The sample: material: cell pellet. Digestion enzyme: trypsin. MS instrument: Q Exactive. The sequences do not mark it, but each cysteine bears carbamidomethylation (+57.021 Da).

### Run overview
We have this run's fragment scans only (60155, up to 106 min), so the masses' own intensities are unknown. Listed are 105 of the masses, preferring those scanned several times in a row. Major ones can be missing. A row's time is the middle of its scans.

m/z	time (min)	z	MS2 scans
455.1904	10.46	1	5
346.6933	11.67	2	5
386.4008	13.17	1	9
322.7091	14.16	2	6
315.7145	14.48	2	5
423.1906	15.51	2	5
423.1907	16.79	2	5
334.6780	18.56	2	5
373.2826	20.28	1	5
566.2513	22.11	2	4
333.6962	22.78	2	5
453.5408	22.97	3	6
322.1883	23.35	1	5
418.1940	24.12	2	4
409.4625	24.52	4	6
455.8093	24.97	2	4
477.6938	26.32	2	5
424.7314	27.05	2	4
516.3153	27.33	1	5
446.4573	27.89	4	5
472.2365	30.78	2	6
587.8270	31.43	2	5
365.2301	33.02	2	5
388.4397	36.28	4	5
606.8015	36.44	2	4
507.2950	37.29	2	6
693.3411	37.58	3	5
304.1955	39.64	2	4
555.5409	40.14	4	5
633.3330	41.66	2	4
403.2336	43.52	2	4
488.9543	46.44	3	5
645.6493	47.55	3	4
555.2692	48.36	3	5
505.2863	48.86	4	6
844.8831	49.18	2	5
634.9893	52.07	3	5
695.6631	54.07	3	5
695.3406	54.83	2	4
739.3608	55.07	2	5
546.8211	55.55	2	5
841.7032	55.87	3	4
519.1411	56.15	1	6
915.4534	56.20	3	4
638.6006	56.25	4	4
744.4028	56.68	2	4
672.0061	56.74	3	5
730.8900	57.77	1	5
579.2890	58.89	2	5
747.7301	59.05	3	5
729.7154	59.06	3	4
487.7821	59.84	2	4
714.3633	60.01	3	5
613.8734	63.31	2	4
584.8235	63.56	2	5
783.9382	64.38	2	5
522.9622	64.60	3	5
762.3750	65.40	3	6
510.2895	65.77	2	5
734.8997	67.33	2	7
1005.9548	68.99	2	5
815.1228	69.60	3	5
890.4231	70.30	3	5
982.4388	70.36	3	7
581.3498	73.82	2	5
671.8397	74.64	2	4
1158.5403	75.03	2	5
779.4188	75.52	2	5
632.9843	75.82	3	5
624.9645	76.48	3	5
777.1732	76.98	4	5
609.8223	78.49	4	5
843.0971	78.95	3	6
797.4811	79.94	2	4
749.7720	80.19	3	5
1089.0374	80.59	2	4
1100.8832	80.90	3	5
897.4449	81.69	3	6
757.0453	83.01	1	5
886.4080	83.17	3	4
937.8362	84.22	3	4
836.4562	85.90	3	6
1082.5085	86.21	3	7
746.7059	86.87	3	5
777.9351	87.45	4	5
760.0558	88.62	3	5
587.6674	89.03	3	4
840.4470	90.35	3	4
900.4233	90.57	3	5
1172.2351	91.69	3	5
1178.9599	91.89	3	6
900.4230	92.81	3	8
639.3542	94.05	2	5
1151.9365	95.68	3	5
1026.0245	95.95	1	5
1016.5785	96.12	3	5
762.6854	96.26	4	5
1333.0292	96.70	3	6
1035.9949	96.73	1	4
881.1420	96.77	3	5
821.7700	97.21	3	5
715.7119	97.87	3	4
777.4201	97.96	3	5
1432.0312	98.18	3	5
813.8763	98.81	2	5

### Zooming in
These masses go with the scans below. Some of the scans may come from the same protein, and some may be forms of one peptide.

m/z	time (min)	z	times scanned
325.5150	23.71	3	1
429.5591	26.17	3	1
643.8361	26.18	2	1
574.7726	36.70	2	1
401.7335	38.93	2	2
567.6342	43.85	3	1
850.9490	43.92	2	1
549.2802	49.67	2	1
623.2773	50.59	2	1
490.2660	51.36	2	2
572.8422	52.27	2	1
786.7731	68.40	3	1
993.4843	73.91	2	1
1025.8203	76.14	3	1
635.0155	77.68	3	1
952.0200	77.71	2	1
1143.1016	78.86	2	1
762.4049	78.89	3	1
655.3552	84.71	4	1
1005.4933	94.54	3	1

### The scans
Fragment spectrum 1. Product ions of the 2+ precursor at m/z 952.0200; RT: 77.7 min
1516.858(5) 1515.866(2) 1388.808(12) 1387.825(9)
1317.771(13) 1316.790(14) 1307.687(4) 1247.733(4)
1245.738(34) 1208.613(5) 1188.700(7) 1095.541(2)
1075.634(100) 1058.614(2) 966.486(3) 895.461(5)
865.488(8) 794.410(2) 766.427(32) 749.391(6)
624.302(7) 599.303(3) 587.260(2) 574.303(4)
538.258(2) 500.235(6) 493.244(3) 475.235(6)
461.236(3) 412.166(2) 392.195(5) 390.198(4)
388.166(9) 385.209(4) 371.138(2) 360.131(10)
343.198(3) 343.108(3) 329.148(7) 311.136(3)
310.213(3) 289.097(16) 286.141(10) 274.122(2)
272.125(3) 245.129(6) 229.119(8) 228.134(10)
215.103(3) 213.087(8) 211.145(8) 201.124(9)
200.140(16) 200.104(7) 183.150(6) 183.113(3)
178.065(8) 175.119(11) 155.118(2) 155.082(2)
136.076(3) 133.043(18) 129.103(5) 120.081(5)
Peak identities:
- 175.12: y1 +R
- 766.43: y6
- 865.49: y7 +V
- 1075.63: y9 +PI
- 1188.70: y10 +L
- 1245.74: y11 +G
- 1316.79: y12 +A
- 1387.83: y13 +A
- 1515.87: y14 +Q
- 228.13: b2 +NL
- 388.17: b3 +C
- 587.26: b5 +QA
- 749.39: y6-NH3
- 1058.61: y9-NH3
- 371.14: b3-NH3
- 200.14: a2
- 183.11: internal-TV-H2O
- 183.15: internal-LP-CO
- 200.10: internal-QA
- 201.12: internal-TV
- 211.15: internal-LP
- 245.13: internal-PF
- 274.12: internal-LC
- 289.10: internal-CQ
- 310.21: internal-PIV
- 360.13: internal-CQA
- 392.20: internal-PFF
- 493.24: internal-PFFT
- 120.08: imm F
- 133.04: imm C(cam)
Proposed peptide: NLCQAAGLPIVPFFTVR [almost certain, 99%]

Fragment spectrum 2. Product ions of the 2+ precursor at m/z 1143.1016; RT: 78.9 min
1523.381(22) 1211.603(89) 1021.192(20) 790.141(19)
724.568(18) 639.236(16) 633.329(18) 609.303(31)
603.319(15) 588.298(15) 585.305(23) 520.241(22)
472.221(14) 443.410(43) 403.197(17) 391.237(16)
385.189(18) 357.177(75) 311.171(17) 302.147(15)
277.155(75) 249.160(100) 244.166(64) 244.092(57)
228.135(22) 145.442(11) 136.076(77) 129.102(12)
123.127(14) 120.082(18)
Peak identities:
- 244.17: y2 +PK
- 391.24: y3 +F
- 609.30: y5 +SM
- 1211.60: y11
- 277.16: b2 +IY
- 633.33: b5 +LNE
- 129.10: y1-H2O
- 249.16: a2
- 228.14: internal-LN
- 244.09: internal-NE
- 357.18: internal-LNE
- 403.20: internal-PGFT
- 520.24: internal-YLNE
- 603.32: internal-PGFTSI
- 120.08: imm F
- 136.08: imm Y
Proposed peptide: IYLNEINTIPGFTSISMFPK [highly likely, 90%]

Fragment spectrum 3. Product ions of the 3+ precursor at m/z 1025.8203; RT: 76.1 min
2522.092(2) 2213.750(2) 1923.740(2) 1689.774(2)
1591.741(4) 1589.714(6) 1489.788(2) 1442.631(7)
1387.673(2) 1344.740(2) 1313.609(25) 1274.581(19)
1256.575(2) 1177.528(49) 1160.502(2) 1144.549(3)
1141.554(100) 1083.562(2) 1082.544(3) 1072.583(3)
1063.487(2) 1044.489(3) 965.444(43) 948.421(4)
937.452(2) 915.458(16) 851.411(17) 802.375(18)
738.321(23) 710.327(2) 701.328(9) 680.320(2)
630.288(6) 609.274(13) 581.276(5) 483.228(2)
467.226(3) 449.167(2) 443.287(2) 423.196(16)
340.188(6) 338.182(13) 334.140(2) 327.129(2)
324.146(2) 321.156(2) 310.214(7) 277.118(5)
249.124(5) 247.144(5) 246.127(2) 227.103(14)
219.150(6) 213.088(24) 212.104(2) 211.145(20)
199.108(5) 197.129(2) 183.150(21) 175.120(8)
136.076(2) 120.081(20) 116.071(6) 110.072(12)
Peak identities:
- 175.12: y1 +R
- 338.18: y2 +Y
- 467.23: y3 +E
- 630.29: y4 +Y
- 701.33: y5 +A
- 802.38: y6 +T
- 915.46: y7 +I
- 1044.49: y8 +E
- 1141.55: y9 +P
- 1256.58: y10 +D
- 1313.61: y11 +G
- 1442.63: y12 +E
- 1589.71: y13 +F
- 423.20: b4
- 212.10: b4²⁺
- 609.27: b5 +W
- 738.32: b6 +E
- 851.41: b7 +I
- 965.44: b8 +N
- 483.23: b8²⁺
- 1177.53: b10 +PD
- 1274.58: b11 +P
- 1387.67: b12 +I
- 321.16: y2-NH3
- 948.42: b8-NH3
- 1160.50: b10-NH3
- 710.33: a6
- 937.45: a8
- 183.15: internal-PI-CO
- 199.11: internal-PE-CO
- 211.15: internal-PI
- 213.09: internal-PD
- 219.15: internal-VF-CO
- 227.10: internal-PE
- 247.14: internal-VF
- 249.12: internal-FE-CO
- 277.12: internal-FE
- 310.21: internal-PIV
- 324.15: internal-HW
- 327.13: internal-NPD
- 334.14: internal-FEG
- 340.19: internal-PEI
- 449.17: internal-FEGD
- 110.07: imm H
- 120.08: imm F
- 136.08: imm Y
Proposed peptide: DGIHWEINPDPIVFEGDPEITAYEYR [almost certain, 99%]

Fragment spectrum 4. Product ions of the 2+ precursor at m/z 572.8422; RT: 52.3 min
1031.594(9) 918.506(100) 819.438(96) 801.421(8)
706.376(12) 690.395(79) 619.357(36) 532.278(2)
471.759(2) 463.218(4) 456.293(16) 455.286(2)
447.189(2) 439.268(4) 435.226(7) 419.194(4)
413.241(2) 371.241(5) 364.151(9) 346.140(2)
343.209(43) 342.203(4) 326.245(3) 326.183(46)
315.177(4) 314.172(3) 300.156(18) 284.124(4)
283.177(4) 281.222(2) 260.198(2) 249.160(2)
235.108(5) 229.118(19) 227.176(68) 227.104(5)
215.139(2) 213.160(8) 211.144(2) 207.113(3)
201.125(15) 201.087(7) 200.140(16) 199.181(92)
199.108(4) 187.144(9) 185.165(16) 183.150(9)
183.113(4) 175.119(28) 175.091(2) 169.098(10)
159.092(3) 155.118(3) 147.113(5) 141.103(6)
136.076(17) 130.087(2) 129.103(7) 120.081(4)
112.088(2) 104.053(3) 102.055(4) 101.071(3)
Peak identities:
- 175.12: y1 +R
- 343.21: y3 +PA
- 456.29: y4 +I
- 619.36: y5 +Y
- 690.40: y6 +A
- 819.44: y7 +E
- 918.51: y8 +V
- 1031.59: y9 +L
- 227.18: b2 +IL
- 326.25: b3 +V
- 455.29: b4 +E
- 326.18: y3-NH3
- 439.27: y4-NH3
- 801.42: y7-H2O
- 199.18: a2
- 141.10: internal-PA-CO
- 169.10: internal-PA
- 183.15: internal-IP-CO
- 185.17: internal-LV-CO
- 201.09: internal-EA
- 201.13: internal-VE-CO
- 207.11: internal-AY-CO
- 211.14: internal-IP
- 213.16: internal-LV
- 229.12: internal-VE
- 235.11: internal-AY
- 300.16: internal-VEA
- 342.20: internal-LVE
- 346.14: internal-EAY-H2O
- 364.15: internal-EAY
- 413.24: internal-LVEA
- 463.22: internal-VEAY
- 102.06: imm E
- 112.09: imm R-NH3
- 136.08: imm Y
Proposed peptide: ILVEAYIPAR [almost certain, 99%]

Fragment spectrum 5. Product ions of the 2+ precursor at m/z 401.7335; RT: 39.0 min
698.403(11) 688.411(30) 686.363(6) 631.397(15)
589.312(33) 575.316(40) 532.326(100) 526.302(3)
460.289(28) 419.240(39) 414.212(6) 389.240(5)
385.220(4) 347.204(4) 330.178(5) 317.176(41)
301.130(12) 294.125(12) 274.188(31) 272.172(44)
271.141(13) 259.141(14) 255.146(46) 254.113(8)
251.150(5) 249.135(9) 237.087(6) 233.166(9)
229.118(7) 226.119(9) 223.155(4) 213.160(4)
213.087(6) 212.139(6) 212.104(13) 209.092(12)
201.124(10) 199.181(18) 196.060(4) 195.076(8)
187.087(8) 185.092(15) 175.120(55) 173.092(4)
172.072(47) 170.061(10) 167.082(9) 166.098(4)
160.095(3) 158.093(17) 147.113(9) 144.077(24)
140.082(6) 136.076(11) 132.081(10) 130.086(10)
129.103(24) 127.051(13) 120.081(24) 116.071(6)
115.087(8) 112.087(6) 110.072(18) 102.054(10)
Peak identities:
- 175.12: y1 +R
- 272.17: y2 +P
- 419.24: y3 +F
- 532.33: y4 +L
- 631.40: y5 +V
- 688.41: y6 +G
- 172.07: b2 +NG
- 271.14: b3 +V
- 158.09: y1-NH3
- 255.15: y2-NH3
- 254.11: b3-NH3
- 144.08: a2
- 213.16: internal-VL
- 112.09: imm R-NH3
- 120.08: imm F
Proposed peptide: NGVLFPR [almost certain, 99%]

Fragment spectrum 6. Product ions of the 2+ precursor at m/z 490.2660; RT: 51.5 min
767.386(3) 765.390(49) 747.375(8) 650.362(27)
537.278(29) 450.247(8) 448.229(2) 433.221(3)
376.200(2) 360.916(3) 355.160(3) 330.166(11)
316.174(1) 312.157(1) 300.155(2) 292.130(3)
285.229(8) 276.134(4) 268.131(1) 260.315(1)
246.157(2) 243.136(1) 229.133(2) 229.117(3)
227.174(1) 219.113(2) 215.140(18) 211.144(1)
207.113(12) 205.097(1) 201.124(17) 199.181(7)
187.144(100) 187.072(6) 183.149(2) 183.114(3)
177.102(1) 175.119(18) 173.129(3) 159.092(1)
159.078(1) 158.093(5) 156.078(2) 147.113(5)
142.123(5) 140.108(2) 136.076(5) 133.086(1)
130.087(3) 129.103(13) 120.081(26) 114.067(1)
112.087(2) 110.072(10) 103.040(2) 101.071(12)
Peak identities:
- 175.12: y1 +R
- 246.16: y2 +A
- 450.25: y4 +GF
- 537.28: y5 +S
- 650.36: y6 +L
- 765.39: y7 +D
- 215.14: b2 +TL
- 330.17: b3 +D
- 158.09: y1-NH3
- 229.13: y2-NH3
- 376.20: y3-NH3
- 433.22: y4-NH3
- 747.38: y7-H2O
- 312.16: b3-H2O
- 187.14: a2
- 173.13: internal-LS-CO
- 177.10: internal-GF-CO
- 183.11: internal-LS-H2O
- 201.12: internal-LS
- 205.10: internal-GF
- 219.11: internal-FA
- 229.12: internal-LD
- 276.13: internal-GFA
- 292.13: internal-SGF
- 112.09: imm R-NH3
- 120.08: imm F
Proposed peptide: TLDLSGFAR [almost certain, 99%]

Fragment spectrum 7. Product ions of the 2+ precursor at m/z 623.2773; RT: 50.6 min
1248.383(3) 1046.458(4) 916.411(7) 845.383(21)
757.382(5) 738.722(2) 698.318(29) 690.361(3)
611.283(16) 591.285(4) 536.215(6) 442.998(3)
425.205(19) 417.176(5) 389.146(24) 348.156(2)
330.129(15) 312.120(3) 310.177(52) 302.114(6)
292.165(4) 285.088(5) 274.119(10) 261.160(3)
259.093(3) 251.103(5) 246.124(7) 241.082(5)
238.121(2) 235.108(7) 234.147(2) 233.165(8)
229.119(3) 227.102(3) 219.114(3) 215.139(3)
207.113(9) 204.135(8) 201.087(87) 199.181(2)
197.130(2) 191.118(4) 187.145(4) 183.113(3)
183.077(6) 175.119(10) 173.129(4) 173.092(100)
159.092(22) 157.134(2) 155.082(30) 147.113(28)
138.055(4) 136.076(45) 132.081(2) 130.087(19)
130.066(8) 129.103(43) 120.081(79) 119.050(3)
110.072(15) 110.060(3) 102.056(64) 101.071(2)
Peak identities:
- 147.11: y1 +K
- 310.18: y2 +Y
- 425.21: y3 +D
- 611.28: y4 +W
- 698.32: y5 +S
- 845.38: y6 +F
- 916.41: y7 +A
- 201.09: b2 +AE
- 330.13: b3 +E
- 129.10: y1-H2O
- 130.09: y1-NH3
- 292.17: y2-H2O
- 183.08: b2-H2O
- 312.12: b3-H2O
- 173.09: a2
- 191.12: internal-AF-CO
- 207.11: internal-FS-CO
- 219.11: internal-AF
- 235.11: internal-FS
- 241.08: internal-EE-H2O
- 246.12: internal-SW-CO
- 259.09: internal-EE
- 274.12: internal-SW
- 302.11: internal-WD
- 348.16: internal-EAF
- 389.15: internal-SWD
- 536.22: internal-FSWD
- 102.06: imm E
- 120.08: imm F
- 136.08: imm Y
- 159.09: imm W
Proposed peptide: AEEAFSWDYK [almost certain, 99%]

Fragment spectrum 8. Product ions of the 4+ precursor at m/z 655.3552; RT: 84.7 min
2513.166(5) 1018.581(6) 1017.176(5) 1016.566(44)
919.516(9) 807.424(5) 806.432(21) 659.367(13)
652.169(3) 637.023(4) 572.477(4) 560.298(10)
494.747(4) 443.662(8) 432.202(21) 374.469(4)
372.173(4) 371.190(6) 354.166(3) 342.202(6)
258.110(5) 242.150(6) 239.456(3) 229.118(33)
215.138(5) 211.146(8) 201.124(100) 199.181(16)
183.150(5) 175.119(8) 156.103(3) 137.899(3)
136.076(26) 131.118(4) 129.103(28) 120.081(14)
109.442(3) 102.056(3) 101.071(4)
Peak identities:
- 175.12: y1 +R
- 432.20: y3 +PC
- 560.30: y4 +K
- 659.37: y5 +V
- 806.43: y6 +F
- 919.52: y7 +L
- 1016.57: y8 +P
- 229.12: b2 +DL
- 342.20: b3 +L
- 201.12: a2
- 183.15: internal-PL-CO
- 211.15: internal-PL
- 242.15: internal-IQ
- 258.11: internal-QE
- 371.19: internal-IQE
- 101.07: imm Q
- 102.06: imm E
- 120.08: imm F
- 136.08: imm Y
Proposed peptide: DLLIQEIEKELDYPLFVKPCR [highly likely, 90%]

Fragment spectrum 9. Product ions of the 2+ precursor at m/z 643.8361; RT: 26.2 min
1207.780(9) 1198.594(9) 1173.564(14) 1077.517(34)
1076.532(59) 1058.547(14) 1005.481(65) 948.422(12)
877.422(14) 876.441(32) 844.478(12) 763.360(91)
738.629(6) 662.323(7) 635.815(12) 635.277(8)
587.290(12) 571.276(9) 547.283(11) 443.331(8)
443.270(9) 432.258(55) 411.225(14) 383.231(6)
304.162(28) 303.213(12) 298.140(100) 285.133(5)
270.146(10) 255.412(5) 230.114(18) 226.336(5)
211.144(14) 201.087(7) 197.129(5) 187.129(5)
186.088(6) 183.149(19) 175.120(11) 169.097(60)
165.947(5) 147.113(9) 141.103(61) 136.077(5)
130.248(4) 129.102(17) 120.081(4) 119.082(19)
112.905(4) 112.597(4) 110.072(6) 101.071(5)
Peak identities:
- 147.11: y1 +K
- 303.21: y2 +R
- 432.26: y3 +E
- 547.28: y4 +D
- 763.36: y6 +TD
- 876.44: y7 +I
- 1005.48: y8 +E
- 1076.53: y9 +A
- 1173.56: y10 +P
- 587.29: y10²⁺
- 211.14: b2 +IP
- 411.23: b4 +AE
- 129.10: y1-H2O
- 183.15: a2
- 383.23: a4
- 141.10: internal-PA-CO
- 169.10: internal-PA
- 201.09: internal-AE
- 298.14: internal-PAE
Proposed peptide: IPAEITDDERK [almost certain, 99%]

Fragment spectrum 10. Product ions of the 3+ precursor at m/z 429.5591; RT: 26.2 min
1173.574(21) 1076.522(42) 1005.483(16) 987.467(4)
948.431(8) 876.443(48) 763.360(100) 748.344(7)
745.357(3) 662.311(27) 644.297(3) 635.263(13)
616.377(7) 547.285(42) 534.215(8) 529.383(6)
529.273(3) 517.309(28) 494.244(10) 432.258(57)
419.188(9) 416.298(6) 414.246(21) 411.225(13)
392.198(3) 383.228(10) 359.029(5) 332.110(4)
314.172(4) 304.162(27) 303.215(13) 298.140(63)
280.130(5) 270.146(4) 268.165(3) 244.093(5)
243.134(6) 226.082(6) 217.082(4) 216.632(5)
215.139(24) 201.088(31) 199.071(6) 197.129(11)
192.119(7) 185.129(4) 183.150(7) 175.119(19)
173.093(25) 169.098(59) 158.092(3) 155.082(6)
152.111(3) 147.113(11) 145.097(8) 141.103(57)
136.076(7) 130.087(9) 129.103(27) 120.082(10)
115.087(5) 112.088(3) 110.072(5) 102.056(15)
Same neutral mass as scan 9, in a different charge state and at about the same time. Recurring here: scan 9's y2, y3, y4, y6, y7, y8, y9 and y10.
Peak identities:
- 147.11: y1 +K
- 303.22: y2 +R
- 152.11: y2²⁺
- 432.26: y3 +E
- 216.63: y3²⁺
- 547.29: y4 +D
- 662.31: y5 +D
- 763.36: y6 +T
- 876.44: y7 +I
- 1005.48: y8 +E
- 1076.52: y9 +A
- 1173.57: y10 +P
- 411.23: b4
- 129.10: y1-H2O
- 130.09: y1-NH3
- 414.25: y3-H2O
- 529.27: y4-H2O
- 644.30: y5-H2O
- 987.47: y8-H2O
- 494.24: y8-H2O²⁺
- 183.15: a2
- 383.23: a4
- 141.10: internal-PA-CO
- 169.10: internal-PA
- 173.09: internal-AE-CO
- 197.13: internal-IT-H2O
- 199.07: internal-TD-H2O
- 201.09: internal-AE
- 215.14: internal-IT
- 217.08: internal-TD
- 243.13: internal-EI
- 280.13: internal-PAE-H2O
- 298.14: internal-PAE
- 314.17: internal-AEI
- 332.11: internal-TDD
- 102.06: imm E
- 112.09: imm R-NH3
Proposed peptide: IPAEITDDERK [almost certain, 99%]

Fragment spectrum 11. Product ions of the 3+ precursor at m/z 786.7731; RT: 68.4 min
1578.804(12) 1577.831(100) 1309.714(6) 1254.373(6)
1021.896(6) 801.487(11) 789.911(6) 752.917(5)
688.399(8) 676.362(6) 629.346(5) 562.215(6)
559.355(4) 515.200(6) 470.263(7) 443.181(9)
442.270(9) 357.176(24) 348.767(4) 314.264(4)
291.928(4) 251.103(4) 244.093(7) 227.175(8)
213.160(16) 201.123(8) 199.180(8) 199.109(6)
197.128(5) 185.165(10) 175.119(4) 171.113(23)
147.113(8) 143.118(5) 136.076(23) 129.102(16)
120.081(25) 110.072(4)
Peak identities:
- 175.12: y1 +R
- 559.36: y5
- 688.40: y6 +E
- 801.49: y7 +I
- 676.36: y12²⁺
- 1577.83: y14 +PE
- 171.11: b2 +LG
- 357.18: b4 +AD
- 470.26: b5 +I
- 143.12: a2
- 442.27: a5
- 185.17: internal-IV-CO
- 197.13: internal-VP
- 199.18: internal-II-CO
- 213.16: internal-IV
- 227.18: internal-II
- 244.09: internal-GAD
- 562.22: internal-PEGYD
- 136.08: imm Y
Proposed peptide: LGADIIVVPEGYDSKIESALLR [highly likely, 90%]

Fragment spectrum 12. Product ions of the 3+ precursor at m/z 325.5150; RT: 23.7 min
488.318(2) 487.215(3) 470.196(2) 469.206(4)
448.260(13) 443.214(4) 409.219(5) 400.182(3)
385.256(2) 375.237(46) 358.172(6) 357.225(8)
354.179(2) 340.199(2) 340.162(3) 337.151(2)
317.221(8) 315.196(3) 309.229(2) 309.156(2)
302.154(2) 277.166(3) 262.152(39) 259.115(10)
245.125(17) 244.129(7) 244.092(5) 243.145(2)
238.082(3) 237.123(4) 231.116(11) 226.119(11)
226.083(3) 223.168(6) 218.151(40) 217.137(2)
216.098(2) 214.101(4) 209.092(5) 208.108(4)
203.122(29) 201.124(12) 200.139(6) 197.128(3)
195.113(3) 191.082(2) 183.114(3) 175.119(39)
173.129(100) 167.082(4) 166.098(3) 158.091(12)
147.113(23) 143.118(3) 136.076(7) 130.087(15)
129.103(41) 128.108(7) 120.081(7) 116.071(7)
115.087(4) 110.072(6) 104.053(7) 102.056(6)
Peak identities:
- 175.12: y1 +R
- 262.15: y2 +S
- 375.24: y3 +L
- 488.32: y4 +L
- 244.13: b2 +DK
- 358.17: b3 +N
- 487.22: b4 +E
- 158.09: y1-NH3
- 245.13: y2-NH3
- 357.23: y3-H2O
- 226.12: b2-H2O
- 340.16: b3-H2O
- 469.21: b4-H2O
- 102.06: imm E
Proposed peptide: DKNELLSR [almost certain, 98%]

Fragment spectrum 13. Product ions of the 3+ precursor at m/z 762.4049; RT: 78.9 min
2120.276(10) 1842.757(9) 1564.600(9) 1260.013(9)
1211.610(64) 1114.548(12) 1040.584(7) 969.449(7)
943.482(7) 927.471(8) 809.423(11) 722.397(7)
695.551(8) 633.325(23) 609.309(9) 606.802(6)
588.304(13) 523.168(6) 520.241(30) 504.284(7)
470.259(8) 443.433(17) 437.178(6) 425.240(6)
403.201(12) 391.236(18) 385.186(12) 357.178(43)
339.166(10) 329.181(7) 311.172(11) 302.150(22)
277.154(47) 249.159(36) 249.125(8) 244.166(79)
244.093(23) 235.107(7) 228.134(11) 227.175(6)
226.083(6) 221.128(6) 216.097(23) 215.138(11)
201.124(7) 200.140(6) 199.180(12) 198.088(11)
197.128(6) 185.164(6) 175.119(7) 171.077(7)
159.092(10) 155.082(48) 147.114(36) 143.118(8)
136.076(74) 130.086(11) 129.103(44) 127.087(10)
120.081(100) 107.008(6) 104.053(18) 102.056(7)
Same neutral mass as scan 2, at another charge and at about the same time. Shared peaks include scan 2's b2, b5, y2, y3, y5 and y11.
Peak identities:
- 147.11: y1 +K
- 244.17: y2 +P
- 391.24: y3 +F
- 609.31: y5 +SM
- 722.40: y6 +I
- 809.42: y7 +S
- 1114.55: y10 +GFT
- 1211.61: y11 +P
- 277.15: b2 +IY
- 504.28: b4 +LN
- 633.33: b5 +E
- 129.10: y1-H2O
- 130.09: y1-NH3
- 943.48: b8-H2O
- 249.16: a2
- 127.09: internal-PG-CO
- 155.08: internal-PG
- 197.13: internal-TI-H2O
- 198.09: internal-NT-H2O
- 200.14: internal-LN-CO
- 201.12: internal-SI
- 215.14: internal-TI
- 216.10: internal-NT
- 221.13: internal-FT-CO
- 226.08: internal-NE-H2O
- 228.13: internal-LN
- 244.09: internal-NE
- 249.13: internal-FT
- 302.15: internal-PGF
- 311.17: internal-INT-H2O
- 329.18: internal-INT
- 339.17: internal-LNE-H2O
- 357.18: internal-LNE
- 403.20: internal-PGFT
- 470.26: internal-LNEI
- 520.24: internal-YLNE
- 102.06: imm E
- 104.05: imm M
- 120.08: imm F
- 136.08: imm Y
Proposed peptide: IYLNEINTIPGFTSISMFPK [almost certain, 99%]

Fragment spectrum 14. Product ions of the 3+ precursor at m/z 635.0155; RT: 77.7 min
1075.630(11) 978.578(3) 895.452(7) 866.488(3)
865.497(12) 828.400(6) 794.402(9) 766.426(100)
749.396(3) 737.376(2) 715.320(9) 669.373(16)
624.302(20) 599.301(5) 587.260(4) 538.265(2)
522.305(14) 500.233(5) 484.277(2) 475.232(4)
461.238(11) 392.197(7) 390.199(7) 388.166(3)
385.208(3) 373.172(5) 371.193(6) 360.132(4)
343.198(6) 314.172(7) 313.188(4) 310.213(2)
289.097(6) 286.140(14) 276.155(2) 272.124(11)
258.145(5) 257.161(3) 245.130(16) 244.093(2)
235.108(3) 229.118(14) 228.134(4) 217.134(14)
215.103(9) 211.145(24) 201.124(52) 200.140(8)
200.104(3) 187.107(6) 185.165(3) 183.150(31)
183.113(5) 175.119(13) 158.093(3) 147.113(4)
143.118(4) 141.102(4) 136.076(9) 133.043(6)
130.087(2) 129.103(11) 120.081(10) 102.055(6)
Same neutral mass as scan 1, at another charge and at about the same time. Recurring here: scan 1's b2, b3, b5, y1, y6, y7 and y9.
Peak identities:
- 175.12: y1 +R
- 522.31: y4 +FTV
- 669.37: y5 +F
- 766.43: y6 +P
- 865.50: y7 +V
- 978.58: y8 +I
- 1075.63: y9 +P
- 228.13: b2 +NL
- 388.17: b3 +C
- 587.26: b5 +QA
- 715.32: b7 +AG
- 828.40: b8 +L
- 158.09: y1-NH3
- 257.16: y2-NH3
- 749.40: y6-NH3
- 200.14: a2
- 200.10: internal-AAG
- 310.21: internal-PIV
- 313.19: internal-AAGL
- 360.13: internal-CQA
- 392.20: internal-PFF
- 120.08: imm F
- 133.04: imm C(cam)
Proposed peptide: NLCQAAGLPIVPFFTVR [almost certain, 99%]
Another precursor seems to contribute: DLGVDVVIEATGIYANEK (3+), giving y1 147.11, b2 229.12, y2 276.16, b3 286.14, b4 385.21, y3 390.20, y4 461.24, b5 500.23, b6 599.30, y5 624.30, y7 794.40, y8 895.45

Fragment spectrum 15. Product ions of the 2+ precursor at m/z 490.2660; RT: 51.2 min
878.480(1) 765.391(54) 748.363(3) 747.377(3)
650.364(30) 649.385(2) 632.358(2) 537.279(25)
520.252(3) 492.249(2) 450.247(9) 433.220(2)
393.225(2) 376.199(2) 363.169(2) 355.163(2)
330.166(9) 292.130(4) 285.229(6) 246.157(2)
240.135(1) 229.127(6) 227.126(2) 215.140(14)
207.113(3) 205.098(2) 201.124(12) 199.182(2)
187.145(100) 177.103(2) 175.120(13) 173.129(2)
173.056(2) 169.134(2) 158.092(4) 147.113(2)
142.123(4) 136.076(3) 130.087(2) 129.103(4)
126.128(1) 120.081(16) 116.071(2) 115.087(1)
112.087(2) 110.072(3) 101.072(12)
The same precursor as scan 6 and at about the same time. Shared peaks include scan 6's b2, b3, y1, y2, y4, y5, y6 and y7.
Peak identities:
- 175.12: y1 +R
- 246.16: y2 +A
- 393.23: y3 +F
- 450.25: y4 +G
- 537.28: y5 +S
- 650.36: y6 +L
- 765.39: y7 +D
- 878.48: y8 +L
- 215.14: b2 +TL
- 330.17: b3 +D
- 158.09: y1-NH3
- 376.20: y3-NH3
- 433.22: y4-NH3
- 520.25: y5-NH3
- 632.36: y6-H2O
- 747.38: y7-H2O
- 748.36: y7-NH3
- 187.15: a2
- 173.13: internal-LS-CO
- 177.10: internal-GF-CO
- 201.12: internal-LS
- 205.10: internal-GF
- 292.13: internal-SGF
- 363.17: internal-SGFA
- 112.09: imm R-NH3
- 120.08: imm F
Proposed peptide: TLDLSGFAR [almost certain, 99%]

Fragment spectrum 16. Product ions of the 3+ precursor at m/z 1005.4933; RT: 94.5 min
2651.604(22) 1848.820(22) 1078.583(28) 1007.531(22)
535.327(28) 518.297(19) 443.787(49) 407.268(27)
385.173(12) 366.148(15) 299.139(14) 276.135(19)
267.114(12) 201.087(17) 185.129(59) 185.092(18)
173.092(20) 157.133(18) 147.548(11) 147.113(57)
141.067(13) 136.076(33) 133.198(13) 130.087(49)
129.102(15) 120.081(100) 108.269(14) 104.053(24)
Peak identities:
- 147.11: y1 +K
- 407.27: y3 +FL
- 535.33: y4 +Q
- 1007.53: y8
- 1078.58: y9 +A
- 185.13: b2 +IA
- 129.10: y1-H2O
- 130.09: y1-NH3
- 518.30: y4-NH3
- 157.13: a2
- 173.09: internal-TA
- 201.09: internal-AE
- 276.14: internal-QF
- 366.15: internal-AMY
- 104.05: imm M
- 120.08: imm F
- 136.08: imm Y
Proposed peptide: IAMYYGCADTVTGLAFTTAEETIQFLK [about even, 60%]; else none of these [about even, 40%]

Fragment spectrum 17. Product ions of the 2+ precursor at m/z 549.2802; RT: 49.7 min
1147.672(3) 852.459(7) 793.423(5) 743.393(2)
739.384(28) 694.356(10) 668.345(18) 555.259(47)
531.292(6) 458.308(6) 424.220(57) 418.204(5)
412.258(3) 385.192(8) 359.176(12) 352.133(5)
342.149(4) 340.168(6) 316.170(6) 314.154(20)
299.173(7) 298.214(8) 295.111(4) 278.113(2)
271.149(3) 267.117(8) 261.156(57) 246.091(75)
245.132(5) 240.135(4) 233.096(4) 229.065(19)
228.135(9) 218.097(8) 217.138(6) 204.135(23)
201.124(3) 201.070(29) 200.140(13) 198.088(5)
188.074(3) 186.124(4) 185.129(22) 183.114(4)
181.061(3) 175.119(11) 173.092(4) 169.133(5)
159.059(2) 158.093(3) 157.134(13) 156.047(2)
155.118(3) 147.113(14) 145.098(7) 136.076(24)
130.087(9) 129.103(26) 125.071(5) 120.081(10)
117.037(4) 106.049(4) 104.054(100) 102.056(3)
Peak identities:
- 147.11: y1 +K
- 204.14: y2 +G
- 261.16: y3 +G
- 424.22: y4 +Y
- 555.26: y5 +M
- 668.35: y6 +I
- 739.38: y7 +A
- 852.46: y8 +I
- 246.09: b2 +MN
- 359.18: b3 +I
- 129.10: y1-H2O
- 130.09: y1-NH3
- 186.12: y2-H2O
- 229.07: b2-NH3
- 342.15: b3-NH3
- 218.10: a2
- 157.13: internal-IA-CO
- 185.13: internal-IA
- 200.14: internal-NI-CO
- 217.14: internal-IM-CO
- 228.14: internal-NI
- 245.13: internal-IM
- 267.12: internal-MY-CO
- 278.11: internal-YGG
- 295.11: internal-MY
- 298.21: internal-IAI
- 299.17: internal-NIA
- 316.17: internal-AIM
- 352.13: internal-MYG
- 412.26: internal-NIAI
- 104.05: imm M
- 136.08: imm Y
Proposed peptide: MNIAIMYGGK [almost certain, 99%]

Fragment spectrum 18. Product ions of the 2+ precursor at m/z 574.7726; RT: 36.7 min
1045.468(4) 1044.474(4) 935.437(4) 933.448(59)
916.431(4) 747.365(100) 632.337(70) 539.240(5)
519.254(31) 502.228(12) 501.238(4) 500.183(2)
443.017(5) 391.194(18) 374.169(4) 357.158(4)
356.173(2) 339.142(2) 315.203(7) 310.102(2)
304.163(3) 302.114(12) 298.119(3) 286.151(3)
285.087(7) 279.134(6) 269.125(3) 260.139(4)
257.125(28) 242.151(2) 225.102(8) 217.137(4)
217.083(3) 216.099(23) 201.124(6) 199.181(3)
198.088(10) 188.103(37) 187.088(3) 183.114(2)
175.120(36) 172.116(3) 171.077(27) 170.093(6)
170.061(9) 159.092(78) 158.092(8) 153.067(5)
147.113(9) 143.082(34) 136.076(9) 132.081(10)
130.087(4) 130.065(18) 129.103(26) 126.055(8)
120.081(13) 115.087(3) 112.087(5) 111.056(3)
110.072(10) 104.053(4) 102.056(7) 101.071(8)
Peak identities:
- 175.12: y1 +R
- 304.16: y2 +E
- 391.19: y3 +S
- 519.25: y4 +Q
- 632.34: y5 +I
- 747.37: y6 +D
- 933.45: y7 +W
- 216.10: b2 +NT
- 158.09: y1-NH3
- 286.15: y2-H2O
- 374.17: y3-NH3
- 501.24: y4-H2O
- 502.23: y4-NH3
- 198.09: b2-H2O
- 500.18: b4-NH3
- 188.10: a2
- 217.08: internal-SE
- 242.15: internal-IQ
- 302.11: internal-WD
- 101.07: imm Q
- 102.06: imm E
- 112.09: imm R-NH3
- 159.09: imm W
Proposed peptide: NTWDIQSER [almost certain, 99%]

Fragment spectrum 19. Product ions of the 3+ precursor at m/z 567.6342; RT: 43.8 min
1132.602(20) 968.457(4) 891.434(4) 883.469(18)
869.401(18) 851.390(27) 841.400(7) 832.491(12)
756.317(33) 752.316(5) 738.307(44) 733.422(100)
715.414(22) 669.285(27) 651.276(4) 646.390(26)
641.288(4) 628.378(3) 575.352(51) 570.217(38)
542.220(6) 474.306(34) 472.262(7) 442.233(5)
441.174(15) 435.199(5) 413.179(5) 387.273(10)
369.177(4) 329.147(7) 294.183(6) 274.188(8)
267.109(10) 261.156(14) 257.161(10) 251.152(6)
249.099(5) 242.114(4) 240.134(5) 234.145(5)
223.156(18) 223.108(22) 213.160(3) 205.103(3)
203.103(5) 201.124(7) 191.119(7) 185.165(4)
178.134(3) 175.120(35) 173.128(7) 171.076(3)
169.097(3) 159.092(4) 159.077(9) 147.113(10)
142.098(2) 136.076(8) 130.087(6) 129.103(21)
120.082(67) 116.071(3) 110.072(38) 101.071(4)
Peak identities:
- 175.12: y1 +R
- 274.19: y2 +V
- 387.27: y3 +I
- 474.31: y4 +S
- 575.35: y5 +T
- 646.39: y6 +A
- 733.42: y7 +S
- 832.49: y8 +V
- 441.17: b4
- 570.22: b5 +E
- 669.29: b6 +V
- 756.32: b7 +S
- 869.40: b8 +L
- 257.16: y2-NH3
- 628.38: y6-H2O
- 715.41: y7-H2O
- 651.28: b6-H2O
- 738.31: b7-H2O
- 851.39: b8-H2O
- 413.18: a4
- 542.22: a5
- 641.29: a6
- 159.08: internal-SA
- 173.13: internal-SL-CO
- 185.17: internal-LV-CO
- 201.12: internal-SL
- 213.16: internal-LV
- 249.10: internal-EH-H2O
- 267.11: internal-EH
- 110.07: imm H
Proposed peptide: SSEHEVSLVSATSIVR [almost certain, 99%]

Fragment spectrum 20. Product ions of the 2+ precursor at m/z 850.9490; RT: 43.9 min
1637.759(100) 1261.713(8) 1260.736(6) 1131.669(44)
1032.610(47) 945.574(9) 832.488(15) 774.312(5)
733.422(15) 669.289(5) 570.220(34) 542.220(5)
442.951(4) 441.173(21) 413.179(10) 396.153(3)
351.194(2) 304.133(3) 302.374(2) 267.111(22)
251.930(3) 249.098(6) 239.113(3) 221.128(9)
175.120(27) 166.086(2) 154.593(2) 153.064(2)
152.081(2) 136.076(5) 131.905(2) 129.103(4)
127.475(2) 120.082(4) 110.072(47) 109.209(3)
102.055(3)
Same neutral mass as scan 19, at another charge and at about the same time. The peaks in common include scan 19's b4, b5, b6, y1, y7 and y8.
Peak identities:
- 175.12: y1 +R
- 733.42: y7
- 832.49: y8 +V
- 945.57: y9 +L
- 1032.61: y10 +S
- 1131.67: y11 +V
- 1260.74: y12 +E
- 441.17: b4
- 570.22: b5 +E
- 669.29: b6 +V
- 413.18: a4
- 542.22: a5
- 239.11: internal-EH-CO
- 249.10: internal-EH-H2O
- 267.11: internal-EH
- 396.15: internal-EHE
- 102.06: imm E
- 110.07: imm H
Proposed peptide: SSEHEVSLVSATSIVR [highly likely, 90%]

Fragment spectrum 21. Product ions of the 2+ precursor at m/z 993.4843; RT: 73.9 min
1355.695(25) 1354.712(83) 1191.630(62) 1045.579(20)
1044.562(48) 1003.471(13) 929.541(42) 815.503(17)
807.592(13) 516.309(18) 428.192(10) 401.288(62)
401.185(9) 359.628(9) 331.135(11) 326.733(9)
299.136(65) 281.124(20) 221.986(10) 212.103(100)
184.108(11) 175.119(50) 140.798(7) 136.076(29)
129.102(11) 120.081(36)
Peak identities:
- 175.12: y1 +R
- 401.29: y3 +II
- 516.31: y4 +D
- 815.50: y7 +SIV
- 929.54: y8 +N
- 1044.56: y9 +D
- 1191.63: y10 +F
- 1354.71: y11 +Y
- 184.11: internal-PN-CO
- 212.10: internal-PN
- 281.12: internal-PNS-H2O
- 299.14: internal-PNS
- 120.08: imm F
- 136.08: imm Y
Proposed peptide: GEPNSFYFDNSIVDIIR [almost certain, 99%]

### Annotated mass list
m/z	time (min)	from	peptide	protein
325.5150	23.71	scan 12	DKNELLSR	ddl
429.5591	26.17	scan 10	IPAEITDDERK	ddl
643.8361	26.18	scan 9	IPAEITDDERK	ddl
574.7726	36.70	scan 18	NTWDIQSER	ddl
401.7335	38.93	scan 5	NGVLFPR	Beta-1,4-mannooligosaccharide phosphorylase (A0A0B7GW87)
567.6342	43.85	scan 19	SSEHEVSLVSATSIVR	ddl
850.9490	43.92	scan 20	SSEHEVSLVSATSIVR	ddl
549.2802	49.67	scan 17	MNIAIMYGGK	ddl
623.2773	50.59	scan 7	AEEAFSWDYK	ddl
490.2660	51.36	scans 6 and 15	TLDLSGFAR	ddl
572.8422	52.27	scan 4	ILVEAYIPAR	ddl
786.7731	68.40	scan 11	LGADIIVVPEGYDSKIESALLR	ABC transporter permease (A0A0B7H0Z1)
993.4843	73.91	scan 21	GEPNSFYFDNSIVDIIR	ABC transporter permease (A0A0B7H0Z1)
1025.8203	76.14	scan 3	DGIHWEINPDPIVFEGDPEITAYEYR	Beta-1,4-mannooligosaccharide phosphorylase (A0A0B7GW87)
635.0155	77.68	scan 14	NLCQAAGLPIVPFFTVR	ddl
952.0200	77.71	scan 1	NLCQAAGLPIVPFFTVR	ddl
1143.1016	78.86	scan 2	IYLNEINTIPGFTSISMFPK	ddl
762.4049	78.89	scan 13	IYLNEINTIPGFTSISMFPK	ddl
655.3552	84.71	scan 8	DLLIQEIEKELDYPLFVKPCR	ddl
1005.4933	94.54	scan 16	IAMYYGCADTVTGLAFTTAEETIQFLK (uncertain)	Beta-1,4-mannooligosaccharide phosphorylase (A0A0B7GW87), if the peptide is right

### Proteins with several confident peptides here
- Scans 1, 2, 4, 6, 7, 8, 9, 10, 12, 13, 14, 15, 17, 18, 19 and 20: 11 peptides of D-alanine--D-alanine ligase (ddl, A0A0B7GXS3, Treponema phagedenis). These scans cover residues 1-26, 142-158, 160-189, 201-228, 271-281, 293-301 and 313-332 of its 368 residues.
- Scans 3 and 5: 2 peptides of Beta-1,4-mannooligosaccharide phosphorylase (FUT82_11530, A0A0B7GW87, Treponema phagedenis). These scans cover residues 79-104 and 153-159 of its 330 residues. Scan 16 may belong here too.
- Scans 11 and 21: 2 peptides of ABC transporter permease (FUT82_07590, A0A0B7H0Z1, Treponema phagedenis). These scans cover residues 63-101 of its 408 residues.